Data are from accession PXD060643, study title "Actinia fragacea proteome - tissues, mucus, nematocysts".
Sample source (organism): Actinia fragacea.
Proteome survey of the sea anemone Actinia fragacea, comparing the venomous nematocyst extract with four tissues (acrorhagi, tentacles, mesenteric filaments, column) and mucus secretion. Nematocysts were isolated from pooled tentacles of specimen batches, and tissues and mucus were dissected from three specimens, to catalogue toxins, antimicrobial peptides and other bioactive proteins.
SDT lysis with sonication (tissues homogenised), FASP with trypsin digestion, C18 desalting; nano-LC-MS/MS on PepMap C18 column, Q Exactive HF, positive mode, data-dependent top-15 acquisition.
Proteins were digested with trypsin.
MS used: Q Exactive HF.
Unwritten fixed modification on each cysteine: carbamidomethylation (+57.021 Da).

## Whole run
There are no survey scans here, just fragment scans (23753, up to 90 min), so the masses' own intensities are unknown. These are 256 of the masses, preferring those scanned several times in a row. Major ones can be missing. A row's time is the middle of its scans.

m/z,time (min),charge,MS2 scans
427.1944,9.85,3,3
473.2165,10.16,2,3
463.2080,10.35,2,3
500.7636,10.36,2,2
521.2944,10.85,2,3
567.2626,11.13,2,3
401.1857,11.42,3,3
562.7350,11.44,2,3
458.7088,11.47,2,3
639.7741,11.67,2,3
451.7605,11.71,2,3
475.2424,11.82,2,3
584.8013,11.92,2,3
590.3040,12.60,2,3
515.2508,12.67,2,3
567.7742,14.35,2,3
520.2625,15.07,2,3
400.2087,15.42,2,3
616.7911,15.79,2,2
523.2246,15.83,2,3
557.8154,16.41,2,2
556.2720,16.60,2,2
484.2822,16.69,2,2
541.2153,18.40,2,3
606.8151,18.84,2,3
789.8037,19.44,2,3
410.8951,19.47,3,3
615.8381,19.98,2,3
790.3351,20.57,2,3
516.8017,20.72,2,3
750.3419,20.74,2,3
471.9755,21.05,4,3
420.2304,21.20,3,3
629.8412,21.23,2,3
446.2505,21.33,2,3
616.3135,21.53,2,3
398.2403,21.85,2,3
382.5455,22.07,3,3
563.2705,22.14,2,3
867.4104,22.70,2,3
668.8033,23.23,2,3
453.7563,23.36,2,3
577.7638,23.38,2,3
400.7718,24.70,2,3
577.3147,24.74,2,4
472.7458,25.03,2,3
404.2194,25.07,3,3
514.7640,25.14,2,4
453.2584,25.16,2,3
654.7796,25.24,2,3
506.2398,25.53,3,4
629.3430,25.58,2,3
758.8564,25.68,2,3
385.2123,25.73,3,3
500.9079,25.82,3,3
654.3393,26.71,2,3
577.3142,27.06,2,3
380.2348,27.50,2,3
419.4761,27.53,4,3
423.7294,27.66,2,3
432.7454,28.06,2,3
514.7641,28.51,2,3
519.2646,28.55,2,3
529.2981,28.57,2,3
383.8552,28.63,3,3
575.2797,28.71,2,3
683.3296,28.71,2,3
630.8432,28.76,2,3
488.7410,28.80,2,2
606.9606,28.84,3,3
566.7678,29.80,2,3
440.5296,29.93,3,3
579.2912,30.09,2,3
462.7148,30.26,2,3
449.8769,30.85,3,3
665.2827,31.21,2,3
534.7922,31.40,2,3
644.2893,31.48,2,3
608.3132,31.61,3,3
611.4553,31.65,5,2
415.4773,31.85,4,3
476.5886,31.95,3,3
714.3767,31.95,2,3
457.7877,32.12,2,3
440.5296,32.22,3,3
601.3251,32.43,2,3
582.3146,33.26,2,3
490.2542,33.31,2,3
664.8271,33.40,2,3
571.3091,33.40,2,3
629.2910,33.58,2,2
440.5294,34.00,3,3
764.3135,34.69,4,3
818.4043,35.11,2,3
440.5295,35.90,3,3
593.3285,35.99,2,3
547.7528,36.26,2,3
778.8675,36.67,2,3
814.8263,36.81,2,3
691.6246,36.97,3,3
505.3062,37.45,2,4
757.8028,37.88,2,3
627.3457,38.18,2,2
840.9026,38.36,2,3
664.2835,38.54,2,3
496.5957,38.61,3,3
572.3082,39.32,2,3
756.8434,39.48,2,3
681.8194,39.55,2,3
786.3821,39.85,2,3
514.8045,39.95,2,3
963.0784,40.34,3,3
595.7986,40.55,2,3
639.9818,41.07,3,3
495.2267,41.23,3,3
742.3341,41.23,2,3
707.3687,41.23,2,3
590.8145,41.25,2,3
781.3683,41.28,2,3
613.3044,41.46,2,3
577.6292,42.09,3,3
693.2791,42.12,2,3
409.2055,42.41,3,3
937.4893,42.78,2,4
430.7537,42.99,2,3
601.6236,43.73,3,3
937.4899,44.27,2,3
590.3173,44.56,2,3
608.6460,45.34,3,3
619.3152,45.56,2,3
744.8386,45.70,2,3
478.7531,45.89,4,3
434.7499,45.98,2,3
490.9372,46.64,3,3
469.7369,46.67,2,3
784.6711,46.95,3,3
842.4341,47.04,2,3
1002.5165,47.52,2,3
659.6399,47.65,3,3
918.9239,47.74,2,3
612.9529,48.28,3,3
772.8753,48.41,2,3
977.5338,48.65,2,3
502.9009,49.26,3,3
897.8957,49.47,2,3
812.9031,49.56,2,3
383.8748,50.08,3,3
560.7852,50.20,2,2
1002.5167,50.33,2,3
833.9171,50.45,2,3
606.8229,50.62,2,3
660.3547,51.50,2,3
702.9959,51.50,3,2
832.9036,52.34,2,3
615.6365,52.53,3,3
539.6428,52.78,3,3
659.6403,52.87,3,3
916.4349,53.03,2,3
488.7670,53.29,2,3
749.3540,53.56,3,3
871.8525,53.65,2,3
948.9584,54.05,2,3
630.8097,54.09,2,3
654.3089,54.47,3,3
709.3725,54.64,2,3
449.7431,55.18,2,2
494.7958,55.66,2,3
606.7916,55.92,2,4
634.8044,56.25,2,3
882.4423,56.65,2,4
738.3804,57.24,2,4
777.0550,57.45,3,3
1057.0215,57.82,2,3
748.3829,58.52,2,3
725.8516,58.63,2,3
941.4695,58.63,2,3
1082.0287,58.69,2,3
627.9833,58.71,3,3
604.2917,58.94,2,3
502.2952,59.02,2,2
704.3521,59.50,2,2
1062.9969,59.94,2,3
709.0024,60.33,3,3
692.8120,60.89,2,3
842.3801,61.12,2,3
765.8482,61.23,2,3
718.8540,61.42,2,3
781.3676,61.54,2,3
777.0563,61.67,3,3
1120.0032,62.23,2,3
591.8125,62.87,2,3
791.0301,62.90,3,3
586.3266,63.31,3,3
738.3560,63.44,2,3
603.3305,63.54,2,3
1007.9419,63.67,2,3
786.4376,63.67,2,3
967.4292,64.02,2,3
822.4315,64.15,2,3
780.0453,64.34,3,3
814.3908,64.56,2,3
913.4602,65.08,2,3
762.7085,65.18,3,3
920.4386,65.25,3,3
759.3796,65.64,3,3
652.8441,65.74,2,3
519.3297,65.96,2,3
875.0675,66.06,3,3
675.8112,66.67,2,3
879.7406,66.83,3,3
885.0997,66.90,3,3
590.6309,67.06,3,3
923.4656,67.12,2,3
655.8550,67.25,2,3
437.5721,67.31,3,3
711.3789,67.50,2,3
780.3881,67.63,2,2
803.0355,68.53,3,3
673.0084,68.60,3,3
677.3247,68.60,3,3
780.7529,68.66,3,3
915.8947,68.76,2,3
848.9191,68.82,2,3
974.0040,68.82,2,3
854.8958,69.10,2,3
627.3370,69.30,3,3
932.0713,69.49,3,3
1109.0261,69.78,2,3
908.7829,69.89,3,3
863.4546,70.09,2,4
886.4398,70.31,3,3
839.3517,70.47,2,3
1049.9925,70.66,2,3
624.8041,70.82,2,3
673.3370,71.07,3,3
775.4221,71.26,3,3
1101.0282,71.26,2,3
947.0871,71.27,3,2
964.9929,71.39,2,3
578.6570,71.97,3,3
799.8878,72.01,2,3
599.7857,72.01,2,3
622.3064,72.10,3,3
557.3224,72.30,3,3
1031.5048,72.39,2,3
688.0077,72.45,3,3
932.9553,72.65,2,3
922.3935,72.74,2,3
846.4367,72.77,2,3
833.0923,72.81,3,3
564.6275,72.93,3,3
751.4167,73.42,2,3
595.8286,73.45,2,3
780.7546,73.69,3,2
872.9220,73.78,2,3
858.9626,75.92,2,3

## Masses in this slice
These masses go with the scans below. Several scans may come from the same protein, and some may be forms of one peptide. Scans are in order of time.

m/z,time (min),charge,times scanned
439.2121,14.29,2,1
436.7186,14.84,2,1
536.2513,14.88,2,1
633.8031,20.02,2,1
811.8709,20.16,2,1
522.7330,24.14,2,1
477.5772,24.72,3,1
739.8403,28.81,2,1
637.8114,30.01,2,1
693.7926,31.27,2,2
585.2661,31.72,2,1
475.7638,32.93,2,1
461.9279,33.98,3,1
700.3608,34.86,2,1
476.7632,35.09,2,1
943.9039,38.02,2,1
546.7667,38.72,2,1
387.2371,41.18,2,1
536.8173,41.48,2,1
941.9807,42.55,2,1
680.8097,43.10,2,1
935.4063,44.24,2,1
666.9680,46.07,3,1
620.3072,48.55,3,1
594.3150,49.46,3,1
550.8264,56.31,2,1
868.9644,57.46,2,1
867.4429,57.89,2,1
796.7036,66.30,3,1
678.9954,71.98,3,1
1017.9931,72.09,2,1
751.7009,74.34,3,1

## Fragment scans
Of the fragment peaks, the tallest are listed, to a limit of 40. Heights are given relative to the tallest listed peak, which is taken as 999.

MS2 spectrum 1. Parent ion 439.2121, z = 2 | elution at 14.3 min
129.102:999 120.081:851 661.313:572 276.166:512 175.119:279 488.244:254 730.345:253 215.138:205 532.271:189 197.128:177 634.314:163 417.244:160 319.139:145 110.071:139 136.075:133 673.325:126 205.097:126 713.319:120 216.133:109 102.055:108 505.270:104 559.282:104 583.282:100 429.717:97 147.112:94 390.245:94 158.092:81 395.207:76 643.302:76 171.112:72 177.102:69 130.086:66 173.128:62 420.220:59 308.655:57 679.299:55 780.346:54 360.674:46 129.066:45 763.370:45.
Assignment: FGNAPDTR
Match probability: 99%
From: Splicing factor 3B subunit 6-like (LOC116290093, A0A6P8HBE3, Actinia tenebrosa)
Fragment matches: 175.119 = y1; 276.166 = y2; 488.244 = y4; 559.282 = y5; 673.325 = y6; 730.345 = y7; 205.097 = b2; 319.139 = b3; 158.092 = y1-NH3; 713.319 = y7-NH3; 177.102 = a2; 120.081 = imm(F)

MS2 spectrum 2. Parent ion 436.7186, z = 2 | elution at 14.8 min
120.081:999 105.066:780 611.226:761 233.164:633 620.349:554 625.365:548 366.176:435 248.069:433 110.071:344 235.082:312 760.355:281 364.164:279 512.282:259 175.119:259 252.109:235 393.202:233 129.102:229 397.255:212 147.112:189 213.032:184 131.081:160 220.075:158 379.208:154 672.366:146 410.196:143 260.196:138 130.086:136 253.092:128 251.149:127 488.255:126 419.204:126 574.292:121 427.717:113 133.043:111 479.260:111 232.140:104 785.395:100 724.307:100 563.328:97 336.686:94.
Assignment: SCLDHLK
Match probability: 99%
From: Uncharacterized protein LOC116301872 isoform X1 (LOC116301872, A0A6P8IJ57, Actinia tenebrosa)
Fragment matches: 147.112 = y1; 260.196 = y2; 397.255 = y3; 512.282 = y4; 625.365 = y5; 785.395 = y6; 393.202 = y6++; 248.069 = b2; 129.102 = y1-H2O; 130.086 = y1-NH3; 220.075 = a2; 427.717 = p-H2O++; 366.176 = internal LDH; 479.260 = internal LDHL; 110.071 = imm(H); 133.043 = imm(C(cam))

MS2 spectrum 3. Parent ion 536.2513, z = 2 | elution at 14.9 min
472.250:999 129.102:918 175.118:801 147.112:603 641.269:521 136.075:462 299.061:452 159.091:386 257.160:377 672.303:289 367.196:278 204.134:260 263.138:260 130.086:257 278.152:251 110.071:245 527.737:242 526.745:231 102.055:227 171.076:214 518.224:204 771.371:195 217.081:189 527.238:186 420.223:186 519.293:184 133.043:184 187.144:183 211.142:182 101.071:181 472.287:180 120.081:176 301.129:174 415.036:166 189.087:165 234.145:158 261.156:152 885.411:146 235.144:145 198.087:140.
Assignment: QSTINCYGK picked at isotope +1
Match probability: 99%
From: DNA damage-binding protein 1-like (LOC116287078, A0A6P8HA27, Actinia tenebrosa)
Fragment matches: 147.112 = y1; 204.134 = y2; 367.196 = y3; 641.269 = y5; 129.102 = y1-H2O; 130.086 = y1-NH3; 198.087 = b2-H2O; 101.071 = a1; 526.745 = p-H2O++; 133.043 = imm(C(cam)); 136.075 = imm(Y)

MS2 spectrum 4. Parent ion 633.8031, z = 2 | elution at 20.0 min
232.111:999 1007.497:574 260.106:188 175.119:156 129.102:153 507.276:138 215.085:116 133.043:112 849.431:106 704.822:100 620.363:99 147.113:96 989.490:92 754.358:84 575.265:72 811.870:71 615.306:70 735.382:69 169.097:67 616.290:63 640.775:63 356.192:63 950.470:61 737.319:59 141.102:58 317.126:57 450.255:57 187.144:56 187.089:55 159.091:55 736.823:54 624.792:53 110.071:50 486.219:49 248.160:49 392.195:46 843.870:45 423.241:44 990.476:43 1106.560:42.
Assignment: CVGTNDLGTTTK
Match probability: 99%
From: Titin-like isoform X8 (LOC116288075, A0A6P8H5C3, Actinia tenebrosa)
Fragment matches: 147.113 = y1; 248.160 = y2; 450.255 = y4; 507.276 = y5; 620.363 = y6; 735.382 = y7; 849.431 = y8; 950.470 = y9; 1007.497 = y10; 1106.560 = y11; 260.106 = b2; 317.126 = b3; 129.102 = y1-H2O; 989.490 = y10-H2O; 990.476 = y10-NH3; 133.043 = a1; 232.111 = a2; 624.792 = p-H2O++

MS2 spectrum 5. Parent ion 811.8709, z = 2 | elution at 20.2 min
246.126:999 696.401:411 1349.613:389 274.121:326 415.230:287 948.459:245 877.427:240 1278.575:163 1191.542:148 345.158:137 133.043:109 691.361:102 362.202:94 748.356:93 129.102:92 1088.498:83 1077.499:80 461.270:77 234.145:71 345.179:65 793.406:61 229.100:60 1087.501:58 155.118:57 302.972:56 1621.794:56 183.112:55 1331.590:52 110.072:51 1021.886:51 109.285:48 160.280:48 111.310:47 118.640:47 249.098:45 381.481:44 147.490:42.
Assignment: CIASNEAGETEVQSK
Match probability: 99%
From: Titin-like isoform X8 (LOC116288075, A0A6P8H5C3, Actinia tenebrosa)
Fragment matches: 234.145 = y2; 362.202 = y3; 461.270 = y4; 691.361 = y6; 877.427 = y8; 948.459 = y9; 1077.499 = y10; 1191.542 = y11; 1278.575 = y12; 1349.613 = y13; 274.121 = b2; 345.158 = b3; 129.102 = y1-H2O; 345.179 = y3-NH3; 1331.590 = y13-H2O; 133.043 = a1; 246.126 = a2

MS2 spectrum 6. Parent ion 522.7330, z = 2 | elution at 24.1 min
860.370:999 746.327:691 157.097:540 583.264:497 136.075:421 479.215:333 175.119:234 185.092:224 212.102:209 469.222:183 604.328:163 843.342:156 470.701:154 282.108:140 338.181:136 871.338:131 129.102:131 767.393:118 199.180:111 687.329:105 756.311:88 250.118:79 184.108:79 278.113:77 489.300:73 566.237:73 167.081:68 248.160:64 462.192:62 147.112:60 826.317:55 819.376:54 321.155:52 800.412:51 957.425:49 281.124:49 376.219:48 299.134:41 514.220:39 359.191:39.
Assignment: SPNYNMYR
Match probability: 99%
From: Uncharacterized protein LOC116301872 isoform X1 (LOC116301872, A0A6P8IJ57, Actinia tenebrosa)
Fragment matches: 175.119 = y1; 338.181 = y2; 469.222 = y3; 583.264 = y4; 746.327 = y5; 860.370 = y6; 957.425 = y7; 479.215 = y7++; 185.092 = b2; 299.134 = b3; 321.155 = y2-NH3; 566.237 = y4-NH3; 843.342 = y6-NH3; 470.701 = y7-NH3++; 167.081 = b2-H2O; 281.124 = b3-H2O; 282.108 = b3-NH3; 157.097 = a2; 514.220 = p-NH3++; 184.108 = internal PN-CO; 212.102 = internal PN; 250.118 = internal NY-CO; 278.113 = internal NY; 136.075 = imm(Y)
Looks chimeric with: KKAEDDLYDLQTK, charge 3, m/z 522.94; its peaks: 147.112 = y1; 248.160 = y2; 376.219 = y3; 489.300 = y4; 604.328 = y5; 687.329 = b6; 767.393 = y6; 800.412 = b7

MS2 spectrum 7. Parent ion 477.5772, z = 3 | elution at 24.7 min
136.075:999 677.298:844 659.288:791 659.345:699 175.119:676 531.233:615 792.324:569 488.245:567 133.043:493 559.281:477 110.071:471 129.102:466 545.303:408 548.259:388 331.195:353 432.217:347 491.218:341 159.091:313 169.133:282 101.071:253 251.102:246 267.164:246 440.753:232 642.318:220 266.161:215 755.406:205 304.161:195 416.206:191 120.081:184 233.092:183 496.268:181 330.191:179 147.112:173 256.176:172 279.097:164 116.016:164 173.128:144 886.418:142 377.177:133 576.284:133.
Assignment: RVCDQLNIQER
Match probability: 99%
From: Band 4.1-like protein 1 (LOC116288924, A0A6P8HGD4, Actinia tenebrosa)
Fragment matches: 175.119 = y1; 304.161 = y2; 432.217 = y3; 545.303 = y4; 659.345 = y5; 256.176 = b2; 416.206 = b3; 531.233 = b4; 659.288 = b5; 886.418 = b7; 642.318 = y5-NH3; 755.406 = y6-NH3; 120.081 = b2-NH3++; 101.071 = imm(Q); 133.043 = imm(C(cam))
Looks chimeric with: YDWNSDR, charge 2, m/z 478.20; its peaks: 279.097 = b2; 377.177 = y3; 491.218 = y4; 677.298 = y5; 792.324 = y6

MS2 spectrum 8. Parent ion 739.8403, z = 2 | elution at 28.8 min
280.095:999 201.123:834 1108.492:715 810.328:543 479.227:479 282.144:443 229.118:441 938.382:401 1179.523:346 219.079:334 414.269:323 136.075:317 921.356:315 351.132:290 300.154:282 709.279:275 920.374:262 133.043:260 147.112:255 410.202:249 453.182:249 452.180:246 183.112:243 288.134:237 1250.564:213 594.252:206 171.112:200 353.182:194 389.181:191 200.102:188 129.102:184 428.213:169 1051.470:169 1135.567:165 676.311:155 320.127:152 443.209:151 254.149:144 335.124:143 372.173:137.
Assignment: EVAAGLQTDDGSGMK
Match probability: 99%
From: DNA damage-binding protein 1-like (LOC116287078, A0A6P8HA27, Actinia tenebrosa)
Fragment matches: 147.112 = y1; 479.227 = y5; 594.252 = y6; 709.279 = y7; 810.328 = y8; 938.382 = y9; 1051.470 = y10; 1108.492 = y11; 1179.523 = y12; 1250.564 = y13; 229.118 = b2; 300.154 = b3; 428.213 = b5; 129.102 = y1-H2O; 920.374 = y9-H2O; 921.356 = y9-NH3; 282.144 = b3-H2O; 353.182 = b4-H2O; 410.202 = b5-H2O; 201.123 = a2; 171.112 = internal VA; 200.102 = internal AAG

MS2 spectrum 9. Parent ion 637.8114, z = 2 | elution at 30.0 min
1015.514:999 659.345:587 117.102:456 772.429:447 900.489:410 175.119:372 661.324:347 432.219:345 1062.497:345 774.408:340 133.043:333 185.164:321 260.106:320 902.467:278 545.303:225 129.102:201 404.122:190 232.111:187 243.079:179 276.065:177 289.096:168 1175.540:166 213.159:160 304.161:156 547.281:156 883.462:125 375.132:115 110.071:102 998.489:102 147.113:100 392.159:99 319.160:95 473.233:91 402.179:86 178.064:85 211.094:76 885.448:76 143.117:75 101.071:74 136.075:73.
Against scan 7, this peptide measures about 156.10 Da lighter. Recurring here: that scan's y1, y2, y3, y4 and y5. Moved by the same mass: that scan's b3 to 260.106 (b2 here), b4 to 375.132 (b3 here).
Assignment: VCDQLNIQER
Match probability: 99%
From: Band 4.1-like protein 1 (LOC116288924, A0A6P8HGD4, Actinia tenebrosa)
Fragment matches: 175.119 = y1; 304.161 = y2; 432.219 = y3; 545.303 = y4; 659.345 = y5; 772.429 = y6; 900.489 = y7; 1015.514 = y8; 1175.540 = y9; 260.106 = b2; 375.132 = b3; 883.462 = y7-NH3; 998.489 = y8-NH3; 232.111 = a2; 276.065 = internal CD; 404.122 = internal CDQ; 101.071 = imm(Q); 133.043 = imm(C(cam))

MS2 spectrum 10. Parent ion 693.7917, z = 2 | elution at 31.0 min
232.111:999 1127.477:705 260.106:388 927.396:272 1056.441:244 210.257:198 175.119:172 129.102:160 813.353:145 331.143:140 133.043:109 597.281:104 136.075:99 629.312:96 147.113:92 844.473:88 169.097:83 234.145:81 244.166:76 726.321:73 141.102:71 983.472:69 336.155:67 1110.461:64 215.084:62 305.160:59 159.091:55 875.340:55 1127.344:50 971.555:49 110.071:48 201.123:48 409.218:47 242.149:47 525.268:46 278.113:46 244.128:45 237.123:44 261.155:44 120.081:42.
Assignment: CVAENSEGMSFR
Match probability: 99%
From: Titin-like isoform X8 (LOC116288075, A0A6P8H5C3, Actinia tenebrosa)
Fragment matches: 175.119 = y1; 409.218 = y3; 597.281 = y5; 726.321 = y6; 813.353 = y7; 927.396 = y8; 1056.441 = y9; 1127.477 = y10; 260.106 = b2; 331.143 = b3; 305.160 = y2-NH3; 133.043 = a1; 232.111 = a2; 120.081 = imm(F)

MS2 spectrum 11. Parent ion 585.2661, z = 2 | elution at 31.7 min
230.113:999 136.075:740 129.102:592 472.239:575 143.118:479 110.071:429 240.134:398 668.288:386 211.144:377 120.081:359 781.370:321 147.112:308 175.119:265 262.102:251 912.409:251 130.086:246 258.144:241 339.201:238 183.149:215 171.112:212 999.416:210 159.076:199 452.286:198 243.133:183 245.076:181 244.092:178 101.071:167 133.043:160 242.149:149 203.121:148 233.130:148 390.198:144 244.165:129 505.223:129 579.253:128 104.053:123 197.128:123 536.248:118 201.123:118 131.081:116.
Assignment: AVNSFDMETR
Match probability: 90%
From: E3 ubiquitin-protein ligase (LOC116297084, A0A6P8HXJ2, Actinia tenebrosa)
Fragment matches: 175.119 = y1; 536.248 = y4; 999.416 = y8; 171.112 = b2; 143.118 = a2; 104.053 = imm(M); 120.081 = imm(F)

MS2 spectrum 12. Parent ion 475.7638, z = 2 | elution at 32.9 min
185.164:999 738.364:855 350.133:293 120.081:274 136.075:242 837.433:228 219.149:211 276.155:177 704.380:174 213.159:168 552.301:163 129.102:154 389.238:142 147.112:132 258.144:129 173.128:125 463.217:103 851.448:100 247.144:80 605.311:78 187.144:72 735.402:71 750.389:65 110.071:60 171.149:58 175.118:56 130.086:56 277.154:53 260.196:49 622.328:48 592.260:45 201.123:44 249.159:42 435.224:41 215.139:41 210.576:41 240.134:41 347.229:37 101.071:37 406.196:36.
Assignment: LVGEYLEK
Match probability: 99%
From: Lysine--tRNA ligase (LOC116286735, A0A6P8GY45, Actinia tenebrosa)
Fragment matches: 147.112 = y1; 276.155 = y2; 389.238 = y3; 552.301 = y4; 738.364 = y6; 837.433 = y7; 213.159 = b2; 129.102 = y1-H2O; 130.086 = y1-NH3; 258.144 = y2-H2O; 185.164 = a2; 249.159 = internal YL-CO; 277.154 = internal YL; 350.133 = internal GEY; 406.196 = internal EYL; 463.217 = internal GEYL; 136.075 = imm(Y)

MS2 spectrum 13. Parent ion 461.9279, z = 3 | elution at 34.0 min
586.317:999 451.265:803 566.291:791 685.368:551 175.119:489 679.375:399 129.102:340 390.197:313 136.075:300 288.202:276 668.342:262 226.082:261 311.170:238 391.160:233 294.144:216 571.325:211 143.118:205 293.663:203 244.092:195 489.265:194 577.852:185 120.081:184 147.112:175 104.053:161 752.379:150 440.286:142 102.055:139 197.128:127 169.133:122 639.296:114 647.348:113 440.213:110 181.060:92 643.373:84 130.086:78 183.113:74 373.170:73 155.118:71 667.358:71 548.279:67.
Assignment: KPLTMNIPVNEK
Match probability: 99%
From: Uncharacterized protein LOC116301872 isoform X1 (LOC116301872, A0A6P8IJ57, Actinia tenebrosa)
Fragment matches: 147.112 = y1; 390.197 = y3; 489.265 = y4; 586.317 = y5; 293.663 = y5++; 440.286 = b4; 571.325 = b5; 685.368 = b6; 129.102 = y1-H2O; 130.086 = y1-NH3; 373.170 = y3-NH3; 667.358 = b6-H2O; 668.342 = b6-NH3; 311.170 = internal PVN; 440.213 = internal PVNE; 102.055 = imm(E); 104.053 = imm(M)

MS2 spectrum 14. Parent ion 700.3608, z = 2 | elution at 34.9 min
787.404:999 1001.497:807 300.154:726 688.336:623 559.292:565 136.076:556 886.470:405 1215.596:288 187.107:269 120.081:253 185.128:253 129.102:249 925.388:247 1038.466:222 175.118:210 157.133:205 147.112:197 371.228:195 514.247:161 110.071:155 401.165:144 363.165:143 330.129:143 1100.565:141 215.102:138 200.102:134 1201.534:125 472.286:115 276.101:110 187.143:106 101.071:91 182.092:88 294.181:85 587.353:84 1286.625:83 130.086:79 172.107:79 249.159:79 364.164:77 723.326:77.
Assignment: LADVDVVEGQQAR
Match probability: 99%
From: Titin-like isoform X8 (LOC116288075, A0A6P8H5C3, Actinia tenebrosa)
Fragment matches: 175.118 = y1; 559.292 = y5; 688.336 = y6; 787.404 = y7; 886.470 = y8; 1001.497 = y9; 1100.565 = y10; 1215.596 = y11; 1286.625 = y12; 185.128 = b2; 300.154 = b3; 514.247 = b5; 157.133 = a2; 172.107 = internal QA-CO; 187.107 = internal DV-CO; 200.102 = internal QA; 215.102 = internal DV; 330.129 = internal DVD; 401.165 = internal ADVD; 101.071 = imm(Q)

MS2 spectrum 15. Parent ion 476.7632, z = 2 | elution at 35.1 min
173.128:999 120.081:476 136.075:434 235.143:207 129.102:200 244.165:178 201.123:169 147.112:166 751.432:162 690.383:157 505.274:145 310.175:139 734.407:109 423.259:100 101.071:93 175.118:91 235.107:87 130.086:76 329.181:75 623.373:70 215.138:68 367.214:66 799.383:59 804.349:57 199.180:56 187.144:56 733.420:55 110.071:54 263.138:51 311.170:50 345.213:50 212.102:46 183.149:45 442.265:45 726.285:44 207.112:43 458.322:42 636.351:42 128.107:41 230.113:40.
Assignment: VYTIMTPK
Match probability: 75%
Next best: none of these (confidence 25%)
From: Uncharacterized protein LOC116301872 isoform X1 (LOC116301872, A0A6P8IJ57, Actinia tenebrosa), if the peptide is right
Fragment matches: 147.112 = y1; 244.165 = y2; 345.213 = y3; 690.383 = y6; 263.138 = b2; 129.102 = y1-H2O; 130.086 = y1-NH3; 235.143 = a2; 136.075 = imm(Y)

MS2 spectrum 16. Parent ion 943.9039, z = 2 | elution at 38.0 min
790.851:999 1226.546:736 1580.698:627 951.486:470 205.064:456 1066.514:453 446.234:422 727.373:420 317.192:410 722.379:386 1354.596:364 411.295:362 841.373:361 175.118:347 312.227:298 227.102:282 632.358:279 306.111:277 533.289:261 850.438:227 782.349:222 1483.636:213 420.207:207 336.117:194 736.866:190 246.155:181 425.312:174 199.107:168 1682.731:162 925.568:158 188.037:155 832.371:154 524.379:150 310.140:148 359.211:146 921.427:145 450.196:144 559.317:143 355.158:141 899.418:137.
Assignment: GM[+15.9949]TPEQCDTQYLEAAR picked at isotope +1
Match probability: 99%
From: Band 4.1-like protein 1 (LOC116288924, A0A6P8HGD4, Actinia tenebrosa)
Fragment matches: 175.118 = y1; 246.155 = y2; 317.192 = y3; 446.234 = y4; 559.317 = y5; 722.379 = y6; 850.438 = y7; 951.486 = y8; 1066.514 = y9; 1226.546 = y10; 1354.596 = y11; 1483.636 = y12; 1580.698 = y13; 790.851 = y13++; 841.373 = y14++; 205.064 = b2; 306.111 = b3; 832.371 = y14-H2O++; 199.107 = internal TP; 227.102 = internal PE; 355.158 = internal PEQ

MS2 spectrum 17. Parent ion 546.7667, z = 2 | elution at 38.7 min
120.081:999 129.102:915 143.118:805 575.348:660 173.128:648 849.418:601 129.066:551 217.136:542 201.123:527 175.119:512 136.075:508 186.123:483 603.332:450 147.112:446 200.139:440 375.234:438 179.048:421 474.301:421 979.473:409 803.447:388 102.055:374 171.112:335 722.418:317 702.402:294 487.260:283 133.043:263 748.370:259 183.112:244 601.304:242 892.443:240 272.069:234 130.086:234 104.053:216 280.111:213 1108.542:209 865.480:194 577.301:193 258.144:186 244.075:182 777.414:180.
Assignment: ECTVEDLVK
Match probability: 99%
From: DNA damage-binding protein 1-like (LOC116287078, A0A6P8HA27, Actinia tenebrosa)
Fragment matches: 147.112 = y1; 603.332 = y5; 702.402 = y6; 803.447 = y7; 129.102 = y1-H2O; 130.086 = y1-NH3; 272.069 = b2-H2O; 102.055 = a1; 133.043 = imm(C(cam))
Looks chimeric with: GLTKEPCEFTVVTR, charge 3, m/z 546.28; its peaks: 171.112 = b2; 175.119 = y1; 375.234 = y3; 474.301 = y4; 575.348 = y5; 722.418 = y6; 1108.542 = y9

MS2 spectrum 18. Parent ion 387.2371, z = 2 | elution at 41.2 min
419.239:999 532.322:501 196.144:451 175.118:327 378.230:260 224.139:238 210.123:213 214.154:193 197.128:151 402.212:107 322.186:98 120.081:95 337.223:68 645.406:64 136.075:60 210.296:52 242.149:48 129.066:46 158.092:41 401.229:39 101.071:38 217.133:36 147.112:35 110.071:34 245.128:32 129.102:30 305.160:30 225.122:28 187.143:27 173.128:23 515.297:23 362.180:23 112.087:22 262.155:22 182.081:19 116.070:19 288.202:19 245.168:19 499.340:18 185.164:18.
Assignment: no confident match

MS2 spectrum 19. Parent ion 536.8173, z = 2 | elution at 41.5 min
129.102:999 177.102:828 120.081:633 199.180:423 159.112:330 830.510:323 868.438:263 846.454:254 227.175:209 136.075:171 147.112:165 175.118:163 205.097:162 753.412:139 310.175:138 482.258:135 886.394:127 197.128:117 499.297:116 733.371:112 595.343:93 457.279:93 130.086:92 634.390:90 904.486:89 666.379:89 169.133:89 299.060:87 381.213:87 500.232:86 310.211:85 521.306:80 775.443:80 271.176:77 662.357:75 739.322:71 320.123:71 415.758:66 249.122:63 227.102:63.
Assignment: IILADEAISK
Match probability: 90%
From: Translation initiation factor eIF2B subunit delta (LOC116301905, A0A6P8IJH3, Actinia tenebrosa)
Fragment matches: 147.112 = y1; 733.371 = y7; 846.454 = y8; 227.175 = b2; 129.102 = y1-H2O; 130.086 = y1-NH3; 199.180 = a2
Looks chimeric with: GFDSAITAYK, charge 2, m/z 536.77; its peaks: 205.097 = b2; 310.175 = y2; 320.123 = b3; 381.213 = y3; 482.258 = y4; 595.343 = y5; 666.379 = y6; 753.412 = y7; 868.438 = y8

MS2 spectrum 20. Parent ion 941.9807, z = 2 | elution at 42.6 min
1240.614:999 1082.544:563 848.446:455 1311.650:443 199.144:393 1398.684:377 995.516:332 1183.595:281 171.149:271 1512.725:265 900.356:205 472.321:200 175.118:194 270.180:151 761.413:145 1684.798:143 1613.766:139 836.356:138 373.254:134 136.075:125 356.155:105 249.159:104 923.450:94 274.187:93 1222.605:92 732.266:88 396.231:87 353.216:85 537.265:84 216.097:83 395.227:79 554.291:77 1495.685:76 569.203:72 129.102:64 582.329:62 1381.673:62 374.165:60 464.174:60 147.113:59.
Assignment: VVATNSAGTSFSSSDVVVR
Match probability: 99%
From: Titin-like isoform X8 (LOC116288075, A0A6P8H5C3, Actinia tenebrosa)
Fragment matches: 175.118 = y1; 274.187 = y2; 373.254 = y3; 472.321 = y4; 761.413 = y7; 848.446 = y8; 995.516 = y9; 1082.544 = y10; 1183.595 = y11; 1240.614 = y12; 1311.650 = y13; 1398.684 = y14; 1512.725 = y15; 1613.766 = y16; 1684.798 = y17; 199.144 = b2; 270.180 = b3; 1222.605 = y12-H2O; 1495.685 = y15-NH3; 353.216 = b4-H2O; 554.291 = b6-H2O; 171.149 = a2; 216.097 = internal TN; 374.165 = internal ATNS

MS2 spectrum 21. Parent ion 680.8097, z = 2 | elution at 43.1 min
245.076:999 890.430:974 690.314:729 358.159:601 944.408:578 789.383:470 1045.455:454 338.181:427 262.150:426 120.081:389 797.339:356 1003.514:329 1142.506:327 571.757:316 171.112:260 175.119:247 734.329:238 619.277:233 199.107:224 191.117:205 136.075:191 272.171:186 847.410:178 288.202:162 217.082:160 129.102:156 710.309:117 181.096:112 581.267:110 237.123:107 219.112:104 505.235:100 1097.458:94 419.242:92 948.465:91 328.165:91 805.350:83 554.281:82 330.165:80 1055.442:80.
Assignment: FAPTFSEQDYR
Match probability: 99%
From: Titin-like isoform X8 (LOC116288075, A0A6P8H5C3, Actinia tenebrosa)
Fragment matches: 175.119 = y1; 338.181 = y2; 581.267 = y4; 710.309 = y5; 797.339 = y6; 944.408 = y7; 1045.455 = y8; 1142.506 = y9; 571.757 = y9++; 219.112 = b2; 191.117 = a2; 120.081 = imm(F); 136.075 = imm(Y)
Looks chimeric with: DELLTVANAGDSR, charge 2, m/z 680.84; its peaks: 245.076 = b2; 262.150 = y2; 358.159 = b3; 505.235 = y5; 619.277 = y6; 690.314 = y7; 789.383 = y8; 890.430 = y9; 1003.514 = y10

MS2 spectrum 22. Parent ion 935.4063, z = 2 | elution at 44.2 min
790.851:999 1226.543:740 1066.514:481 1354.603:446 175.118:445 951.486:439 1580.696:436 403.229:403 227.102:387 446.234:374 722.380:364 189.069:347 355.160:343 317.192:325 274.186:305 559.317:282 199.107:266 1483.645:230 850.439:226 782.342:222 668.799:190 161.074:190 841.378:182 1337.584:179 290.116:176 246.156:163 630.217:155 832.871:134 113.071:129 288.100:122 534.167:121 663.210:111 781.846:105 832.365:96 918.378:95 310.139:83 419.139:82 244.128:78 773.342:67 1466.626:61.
Assignment: GMTPEQCDTQYLEAAR
Match probability: 99%
From: Band 4.1-like protein 1 (LOC116288924, A0A6P8HGD4, Actinia tenebrosa)
Fragment matches: 175.118 = y1; 246.156 = y2; 317.192 = y3; 446.234 = y4; 559.317 = y5; 722.380 = y6; 850.439 = y7; 951.486 = y8; 1066.514 = y9; 1226.543 = y10; 1354.603 = y11; 1483.645 = y12; 1580.696 = y13; 790.851 = y13++; 841.378 = y14++; 189.069 = b2; 290.116 = b3; 1337.584 = y11-NH3; 668.799 = y11-H2O++; 1466.626 = y12-NH3; 781.846 = y13-H2O++; 782.342 = y13-NH3++; 832.365 = y14-H2O++; 161.074 = a2; 199.107 = internal TP; 227.102 = internal PE; 355.160 = internal PEQ; 630.217 = internal PEQCD; 832.871 = y14-H2O++ isotope

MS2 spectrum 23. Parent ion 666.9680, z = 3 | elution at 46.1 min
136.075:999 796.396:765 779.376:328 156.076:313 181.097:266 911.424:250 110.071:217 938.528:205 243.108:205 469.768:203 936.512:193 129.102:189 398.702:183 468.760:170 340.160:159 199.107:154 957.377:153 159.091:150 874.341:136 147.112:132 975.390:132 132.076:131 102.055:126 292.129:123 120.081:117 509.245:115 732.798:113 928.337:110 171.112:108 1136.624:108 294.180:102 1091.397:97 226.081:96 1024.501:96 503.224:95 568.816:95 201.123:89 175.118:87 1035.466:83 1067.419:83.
Assignment: NKEEDEETLDPNQYFK
Match probability: 90%
From: Lysine--tRNA ligase (LOC116286735, A0A6P8GY45, Actinia tenebrosa)
Fragment matches: 147.112 = y1; 294.180 = y2; 796.396 = y6; 398.702 = y6++; 911.424 = y7; 1024.501 = y8; 874.341 = b7; 975.390 = b8; 129.102 = y1-H2O; 779.376 = y6-NH3; 957.377 = b8-H2O; 243.108 = internal NQ; 292.129 = internal QY; 340.160 = internal PNQ; 503.224 = internal PNQY; 102.055 = imm(E); 120.081 = imm(F); 136.075 = imm(Y)

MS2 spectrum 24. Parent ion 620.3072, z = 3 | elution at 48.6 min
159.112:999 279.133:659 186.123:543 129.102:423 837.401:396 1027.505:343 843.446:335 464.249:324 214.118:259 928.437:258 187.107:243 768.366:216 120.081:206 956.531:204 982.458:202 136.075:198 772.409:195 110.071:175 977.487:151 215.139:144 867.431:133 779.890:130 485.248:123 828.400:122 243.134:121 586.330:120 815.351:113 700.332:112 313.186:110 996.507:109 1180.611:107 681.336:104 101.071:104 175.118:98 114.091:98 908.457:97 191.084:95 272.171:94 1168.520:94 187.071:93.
Assignment: VTFHPDAVDADNLGKPY
Match probability: 90%
From: Lysine--tRNA ligase (LOC116286735, A0A6P8GY45, Actinia tenebrosa)
Fragment matches: 279.133 = y2; 464.249 = y4; 485.248 = b4; 768.366 = b7; 867.431 = b8; 982.458 = b9; 1168.520 = b11; 110.071 = imm(H); 120.081 = imm(F); 136.075 = imm(Y)

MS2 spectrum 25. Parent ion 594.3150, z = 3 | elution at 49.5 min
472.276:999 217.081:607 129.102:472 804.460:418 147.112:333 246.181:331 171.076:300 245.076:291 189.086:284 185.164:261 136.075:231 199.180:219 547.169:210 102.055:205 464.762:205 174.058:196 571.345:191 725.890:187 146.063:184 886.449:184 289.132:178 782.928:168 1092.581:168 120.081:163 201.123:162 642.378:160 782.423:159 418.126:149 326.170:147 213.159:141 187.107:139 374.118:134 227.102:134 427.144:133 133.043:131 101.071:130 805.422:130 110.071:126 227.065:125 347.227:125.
Assignment: TDLGTSICKPFNVTVK picked at isotope +1
Match probability: 90%
From: Titin-like isoform X8 (LOC116288075, A0A6P8H5C3, Actinia tenebrosa)
Fragment matches: 147.112 = y1; 246.181 = y2; 347.227 = y3; 804.460 = y7; 1092.581 = y9; 725.890 = y13++; 782.423 = y14++; 217.081 = b2; 129.102 = y1-H2O; 189.086 = a2; 120.081 = imm(F); 133.043 = imm(C(cam)); 782.928 = y14++ isotope

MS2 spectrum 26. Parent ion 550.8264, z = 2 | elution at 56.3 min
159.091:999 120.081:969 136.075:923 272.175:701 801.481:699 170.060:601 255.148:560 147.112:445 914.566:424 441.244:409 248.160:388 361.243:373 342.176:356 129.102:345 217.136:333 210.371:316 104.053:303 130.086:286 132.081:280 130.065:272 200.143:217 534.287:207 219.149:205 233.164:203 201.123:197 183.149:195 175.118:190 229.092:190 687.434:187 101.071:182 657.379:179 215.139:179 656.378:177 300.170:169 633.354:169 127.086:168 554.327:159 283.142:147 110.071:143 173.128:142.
Assignment: WLNNLVITK
Match probability: 99%
From: Titin-like isoform X8 (LOC116288075, A0A6P8H5C3, Actinia tenebrosa)
Fragment matches: 147.112 = y1; 248.160 = y2; 361.243 = y3; 687.434 = y6; 801.481 = y7; 914.566 = y8; 300.170 = b2; 129.102 = y1-H2O; 130.086 = y1-NH3; 272.175 = a2; 342.176 = internal LNN; 441.244 = internal NNLV; 159.091 = imm(W)

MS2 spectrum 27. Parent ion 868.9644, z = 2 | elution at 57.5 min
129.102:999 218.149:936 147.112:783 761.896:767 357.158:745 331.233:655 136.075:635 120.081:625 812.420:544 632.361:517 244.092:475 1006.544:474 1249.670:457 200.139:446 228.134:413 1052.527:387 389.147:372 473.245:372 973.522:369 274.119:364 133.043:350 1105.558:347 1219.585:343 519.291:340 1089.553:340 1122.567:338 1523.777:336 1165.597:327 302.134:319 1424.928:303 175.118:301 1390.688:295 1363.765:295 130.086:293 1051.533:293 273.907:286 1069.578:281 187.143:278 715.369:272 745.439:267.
Assignment: ITCLDKNFLTAELAK
Match probability: 99%
From: Band 4.1-like protein 1 (LOC116288924, A0A6P8HGD4, Actinia tenebrosa)
Fragment matches: 147.112 = y1; 218.149 = y2; 331.233 = y3; 632.361 = y6; 745.439 = y7; 1006.544 = y9; 1249.670 = y11; 761.896 = y13++; 812.420 = y14++; 1105.558 = b9; 129.102 = y1-H2O; 130.086 = y1-NH3; 200.139 = y2-H2O; 357.158 = b3-H2O; 187.143 = a2; 274.119 = internal CL; 302.134 = internal TAE; 389.147 = internal CLD; 120.081 = imm(F); 133.043 = imm(C(cam))

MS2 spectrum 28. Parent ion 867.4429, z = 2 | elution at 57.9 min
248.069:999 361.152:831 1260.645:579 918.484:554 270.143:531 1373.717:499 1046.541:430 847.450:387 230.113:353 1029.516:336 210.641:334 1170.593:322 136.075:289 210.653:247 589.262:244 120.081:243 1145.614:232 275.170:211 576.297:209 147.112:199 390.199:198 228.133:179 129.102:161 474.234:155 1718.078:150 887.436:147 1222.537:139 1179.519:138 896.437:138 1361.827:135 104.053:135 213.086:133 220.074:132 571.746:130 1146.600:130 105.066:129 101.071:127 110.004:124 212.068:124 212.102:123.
Assignment: SCILDVQAGTLSVDGAK
Match probability: 99%
From: Titin-like isoform X8 (LOC116288075, A0A6P8H5C3, Actinia tenebrosa)
Fragment matches: 147.112 = y1; 275.170 = y3; 390.199 = y4; 576.297 = y6; 847.450 = y9; 918.484 = y10; 1046.541 = y11; 1145.614 = y12; 1260.645 = y13; 1373.717 = y14; 248.069 = b2; 361.152 = b3; 474.234 = b4; 589.262 = b5; 887.436 = b8; 129.102 = y1-H2O; 1029.516 = y11-NH3; 220.074 = a2; 212.102 = internal AGT-H2O; 228.133 = internal VQ; 230.113 = internal AGT; 101.071 = imm(Q)

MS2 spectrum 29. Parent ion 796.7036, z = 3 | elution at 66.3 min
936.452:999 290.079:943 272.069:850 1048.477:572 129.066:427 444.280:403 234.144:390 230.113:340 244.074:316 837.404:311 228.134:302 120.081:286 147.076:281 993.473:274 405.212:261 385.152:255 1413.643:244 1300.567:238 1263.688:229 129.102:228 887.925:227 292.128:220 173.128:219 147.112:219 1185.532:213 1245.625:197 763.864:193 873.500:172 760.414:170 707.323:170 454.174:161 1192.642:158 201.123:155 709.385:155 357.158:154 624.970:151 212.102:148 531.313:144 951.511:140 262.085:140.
Assignment: ECINPTFIIDHPECMSPLSK
Match probability: 99%
From: Lysine--tRNA ligase (LOC116286735, A0A6P8GY45, Actinia tenebrosa)
Fragment matches: 147.112 = y1; 234.144 = y2; 444.280 = y4; 531.313 = y5; 1048.477 = y9; 1185.532 = y10; 1300.567 = y11; 1413.643 = y12; 707.323 = y12++; 763.864 = y13++; 837.404 = y14++; 887.925 = y15++; 936.452 = y16++; 993.473 = y17++; 290.079 = b2; 129.102 = y1-H2O; 272.069 = b2-H2O; 385.152 = b3-H2O; 262.085 = a2; 173.128 = internal LS-CO; 201.123 = internal LS; 212.102 = internal NP; 228.134 = internal IN; 120.081 = imm(F)

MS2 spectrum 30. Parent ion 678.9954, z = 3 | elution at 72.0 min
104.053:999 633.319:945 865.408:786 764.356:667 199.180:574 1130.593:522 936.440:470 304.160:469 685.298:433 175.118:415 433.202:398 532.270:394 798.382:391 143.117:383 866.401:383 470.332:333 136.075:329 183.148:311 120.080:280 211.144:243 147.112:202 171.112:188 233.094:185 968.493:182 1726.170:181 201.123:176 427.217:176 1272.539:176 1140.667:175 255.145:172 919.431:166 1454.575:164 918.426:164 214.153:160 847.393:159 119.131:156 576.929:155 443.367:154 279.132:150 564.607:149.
Assignment: VAPLSEEELMATMTVEER
Match probability: 99%
From: Band 4.1-like protein 1 (LOC116288924, A0A6P8HGD4, Actinia tenebrosa)
Fragment matches: 175.118 = y1; 304.160 = y2; 433.202 = y3; 532.270 = y4; 633.319 = y5; 764.356 = y6; 865.408 = y7; 936.440 = y8; 171.112 = b2; 968.493 = b9; 847.393 = y7-H2O; 918.426 = y8-H2O; 143.117 = a2; 183.148 = internal PL-CO; 201.123 = internal LS; 211.144 = internal PL; 233.094 = internal TM; 427.217 = internal PLSE; 685.298 = internal PLSEEE; 104.053 = imm(M); 919.431 = y8-H2O isotope

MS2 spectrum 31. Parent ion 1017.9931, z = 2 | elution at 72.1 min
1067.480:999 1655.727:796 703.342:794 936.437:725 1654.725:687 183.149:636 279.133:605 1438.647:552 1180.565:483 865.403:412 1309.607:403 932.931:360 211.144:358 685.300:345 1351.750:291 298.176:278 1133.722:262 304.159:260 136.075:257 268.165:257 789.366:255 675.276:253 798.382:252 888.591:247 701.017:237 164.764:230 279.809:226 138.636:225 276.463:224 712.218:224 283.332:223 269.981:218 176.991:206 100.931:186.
Same neutral mass as scan 30, at another charge and at about the same time. The peaks in common include that scan's y2, y7 and y8.
Assignment: VAPLSEEELMATMTVEER
Match probability: 99%
From: Band 4.1-like protein 1 (LOC116288924, A0A6P8HGD4, Actinia tenebrosa)
Fragment matches: 304.159 = y2; 865.403 = y7; 936.437 = y8; 1067.480 = y9; 1180.565 = y10; 1309.607 = y11; 1438.647 = y12; 1654.725 = y14; 932.931 = y16++; 268.165 = b3; 298.176 = internal PLS; 685.300 = internal PLSEEE; 1655.727 = y14 isotope

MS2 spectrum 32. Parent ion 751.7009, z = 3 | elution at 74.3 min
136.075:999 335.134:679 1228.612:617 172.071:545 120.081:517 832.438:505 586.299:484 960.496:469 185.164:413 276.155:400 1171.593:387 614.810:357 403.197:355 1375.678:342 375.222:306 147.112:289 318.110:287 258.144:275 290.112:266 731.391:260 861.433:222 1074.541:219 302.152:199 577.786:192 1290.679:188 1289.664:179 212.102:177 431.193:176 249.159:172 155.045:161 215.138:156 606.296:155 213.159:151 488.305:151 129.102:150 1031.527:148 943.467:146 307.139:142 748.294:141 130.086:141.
Assignment: GNYLEGMIFGPNQTNELVEK
Match probability: 99%
From: Band 4.1-like protein 1 (LOC116288924, A0A6P8HGD4, Actinia tenebrosa)
Fragment matches: 147.112 = y1; 276.155 = y2; 375.222 = y3; 488.305 = y4; 731.391 = y6; 832.438 = y7; 960.496 = y8; 1074.541 = y9; 1171.593 = y10; 586.299 = y10++; 1228.612 = y11; 614.810 = y11++; 1375.678 = y12; 172.071 = b2; 335.134 = b3; 129.102 = y1-H2O; 130.086 = y1-NH3; 258.144 = y2-H2O; 943.467 = y8-NH3; 577.786 = y10-NH3++; 606.296 = y11-NH3++; 155.045 = b2-NH3; 318.110 = b3-NH3; 431.193 = b4-NH3; 748.294 = b7-NH3; 307.139 = a3; 185.164 = internal LV-CO; 212.102 = internal PN; 213.159 = internal LV; 302.152 = internal GMI; 120.081 = imm(F); 136.075 = imm(Y)

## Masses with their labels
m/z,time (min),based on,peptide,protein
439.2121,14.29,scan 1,FGNAPDTR,Splicing factor 3B subunit 6-like (A0A6P8HBE3)
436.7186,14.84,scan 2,SCLDHLK,Uncharacterized protein LOC116301872 isoform X1 (A0A6P8IJ57)
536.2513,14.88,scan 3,QSTINCYGK picked at isotope +1,DNA damage-binding protein 1-like (A0A6P8HA27)
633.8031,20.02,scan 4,CVGTNDLGTTTK,Titin-like isoform X8 (A0A6P8H5C3)
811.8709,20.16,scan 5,CIASNEAGETEVQSK,Titin-like isoform X8 (A0A6P8H5C3)
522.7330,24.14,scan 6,SPNYNMYR,Uncharacterized protein LOC116301872 isoform X1 (A0A6P8IJ57)
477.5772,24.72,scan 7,RVCDQLNIQER,Band 4.1-like protein 1 (A0A6P8HGD4)
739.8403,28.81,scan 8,EVAAGLQTDDGSGMK,DNA damage-binding protein 1-like (A0A6P8HA27)
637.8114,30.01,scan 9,VCDQLNIQER,Band 4.1-like protein 1 (A0A6P8HGD4)
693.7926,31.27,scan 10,CVAENSEGMSFR,Titin-like isoform X8 (A0A6P8H5C3)
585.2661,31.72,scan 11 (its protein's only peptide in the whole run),AVNSFDMETR,E3 ubiquitin-protein ligase (A0A6P8HXJ2) (rests on one peptide)
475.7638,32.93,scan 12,LVGEYLEK,Lysine--tRNA ligase (A0A6P8GY45)
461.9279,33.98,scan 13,KPLTMNIPVNEK,Uncharacterized protein LOC116301872 isoform X1 (A0A6P8IJ57)
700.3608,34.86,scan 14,LADVDVVEGQQAR,Titin-like isoform X8 (A0A6P8H5C3)
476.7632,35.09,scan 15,VYTIMTPK (uncertain),"Uncharacterized protein LOC116301872 isoform X1 (A0A6P8IJ57), if the peptide is right"
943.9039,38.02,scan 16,GM[+15.9949]TPEQCDTQYLEAAR picked at isotope +1,Band 4.1-like protein 1 (A0A6P8HGD4)
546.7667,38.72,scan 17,ECTVEDLVK,DNA damage-binding protein 1-like (A0A6P8HA27)
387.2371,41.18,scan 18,not assigned,-
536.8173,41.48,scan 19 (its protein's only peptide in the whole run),IILADEAISK,Translation initiation factor eIF2B subunit delta (A0A6P8IJH3) (rests on one peptide)
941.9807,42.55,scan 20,VVATNSAGTSFSSSDVVVR,Titin-like isoform X8 (A0A6P8H5C3)
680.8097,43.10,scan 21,FAPTFSEQDYR,Titin-like isoform X8 (A0A6P8H5C3)
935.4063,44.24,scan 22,GMTPEQCDTQYLEAAR,Band 4.1-like protein 1 (A0A6P8HGD4)
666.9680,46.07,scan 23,NKEEDEETLDPNQYFK,Lysine--tRNA ligase (A0A6P8GY45)
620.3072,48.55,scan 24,VTFHPDAVDADNLGKPY,Lysine--tRNA ligase (A0A6P8GY45)
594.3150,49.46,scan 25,TDLGTSICKPFNVTVK picked at isotope +1,Titin-like isoform X8 (A0A6P8H5C3)
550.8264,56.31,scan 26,WLNNLVITK,Titin-like isoform X8 (A0A6P8H5C3)
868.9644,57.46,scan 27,ITCLDKNFLTAELAK,Band 4.1-like protein 1 (A0A6P8HGD4)
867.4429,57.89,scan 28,SCILDVQAGTLSVDGAK,Titin-like isoform X8 (A0A6P8H5C3)
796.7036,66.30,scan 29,ECINPTFIIDHPECMSPLSK,Lysine--tRNA ligase (A0A6P8GY45)
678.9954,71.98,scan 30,VAPLSEEELMATMTVEER,Band 4.1-like protein 1 (A0A6P8HGD4)
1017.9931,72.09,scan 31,VAPLSEEELMATMTVEER,Band 4.1-like protein 1 (A0A6P8HGD4)
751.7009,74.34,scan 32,GNYLEGMIFGPNQTNELVEK,Band 4.1-like protein 1 (A0A6P8HGD4)

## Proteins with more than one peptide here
- Scans 2, 6 and 13: 3 peptides of Uncharacterized protein LOC116301872 isoform X1 (LOC116301872, A0A6P8IJ57, Actinia tenebrosa). These scans cover residues 71-77 and 130-149 of its 279 residues. Scan 15 may belong here too.
- Scans 3, 8 and 17: 3 peptides of DNA damage-binding protein 1-like (LOC116287078, A0A6P8HA27, Actinia tenebrosa). These scans cover residues 254-262, 1117-1131 and 1133-1141 of its 1150 residues.
- Scans 4, 5, 10, 14, 20, 21, 25, 26 and 28: 9 peptides of Titin-like isoform X8 (LOC116288075, A0A6P8H5C3, Actinia tenebrosa). These scans cover residues 6733-6741, 7201-7216, 9634-9648, 10318-10329, 11299-11317, 12407-12419, 12997-13007, 13366-13377 and 13673-13689 of its 14477 residues.
- Scans 7, 9, 16, 22, 27, 30, 31 and 32: 6 peptides of Band 4.1-like protein 1 (LOC116288924, A0A6P8HGD4, Actinia tenebrosa). These scans cover residues 33-47, 57-67, 165-184, 194-209 and 404-421 of its 938 residues.
- Scans 12, 23, 24 and 29: 4 peptides of Lysine--tRNA ligase (LOC116286735, A0A6P8GY45, Actinia tenebrosa). These scans cover residues 89-104, 394-410 and 474-501 of its 502 residues.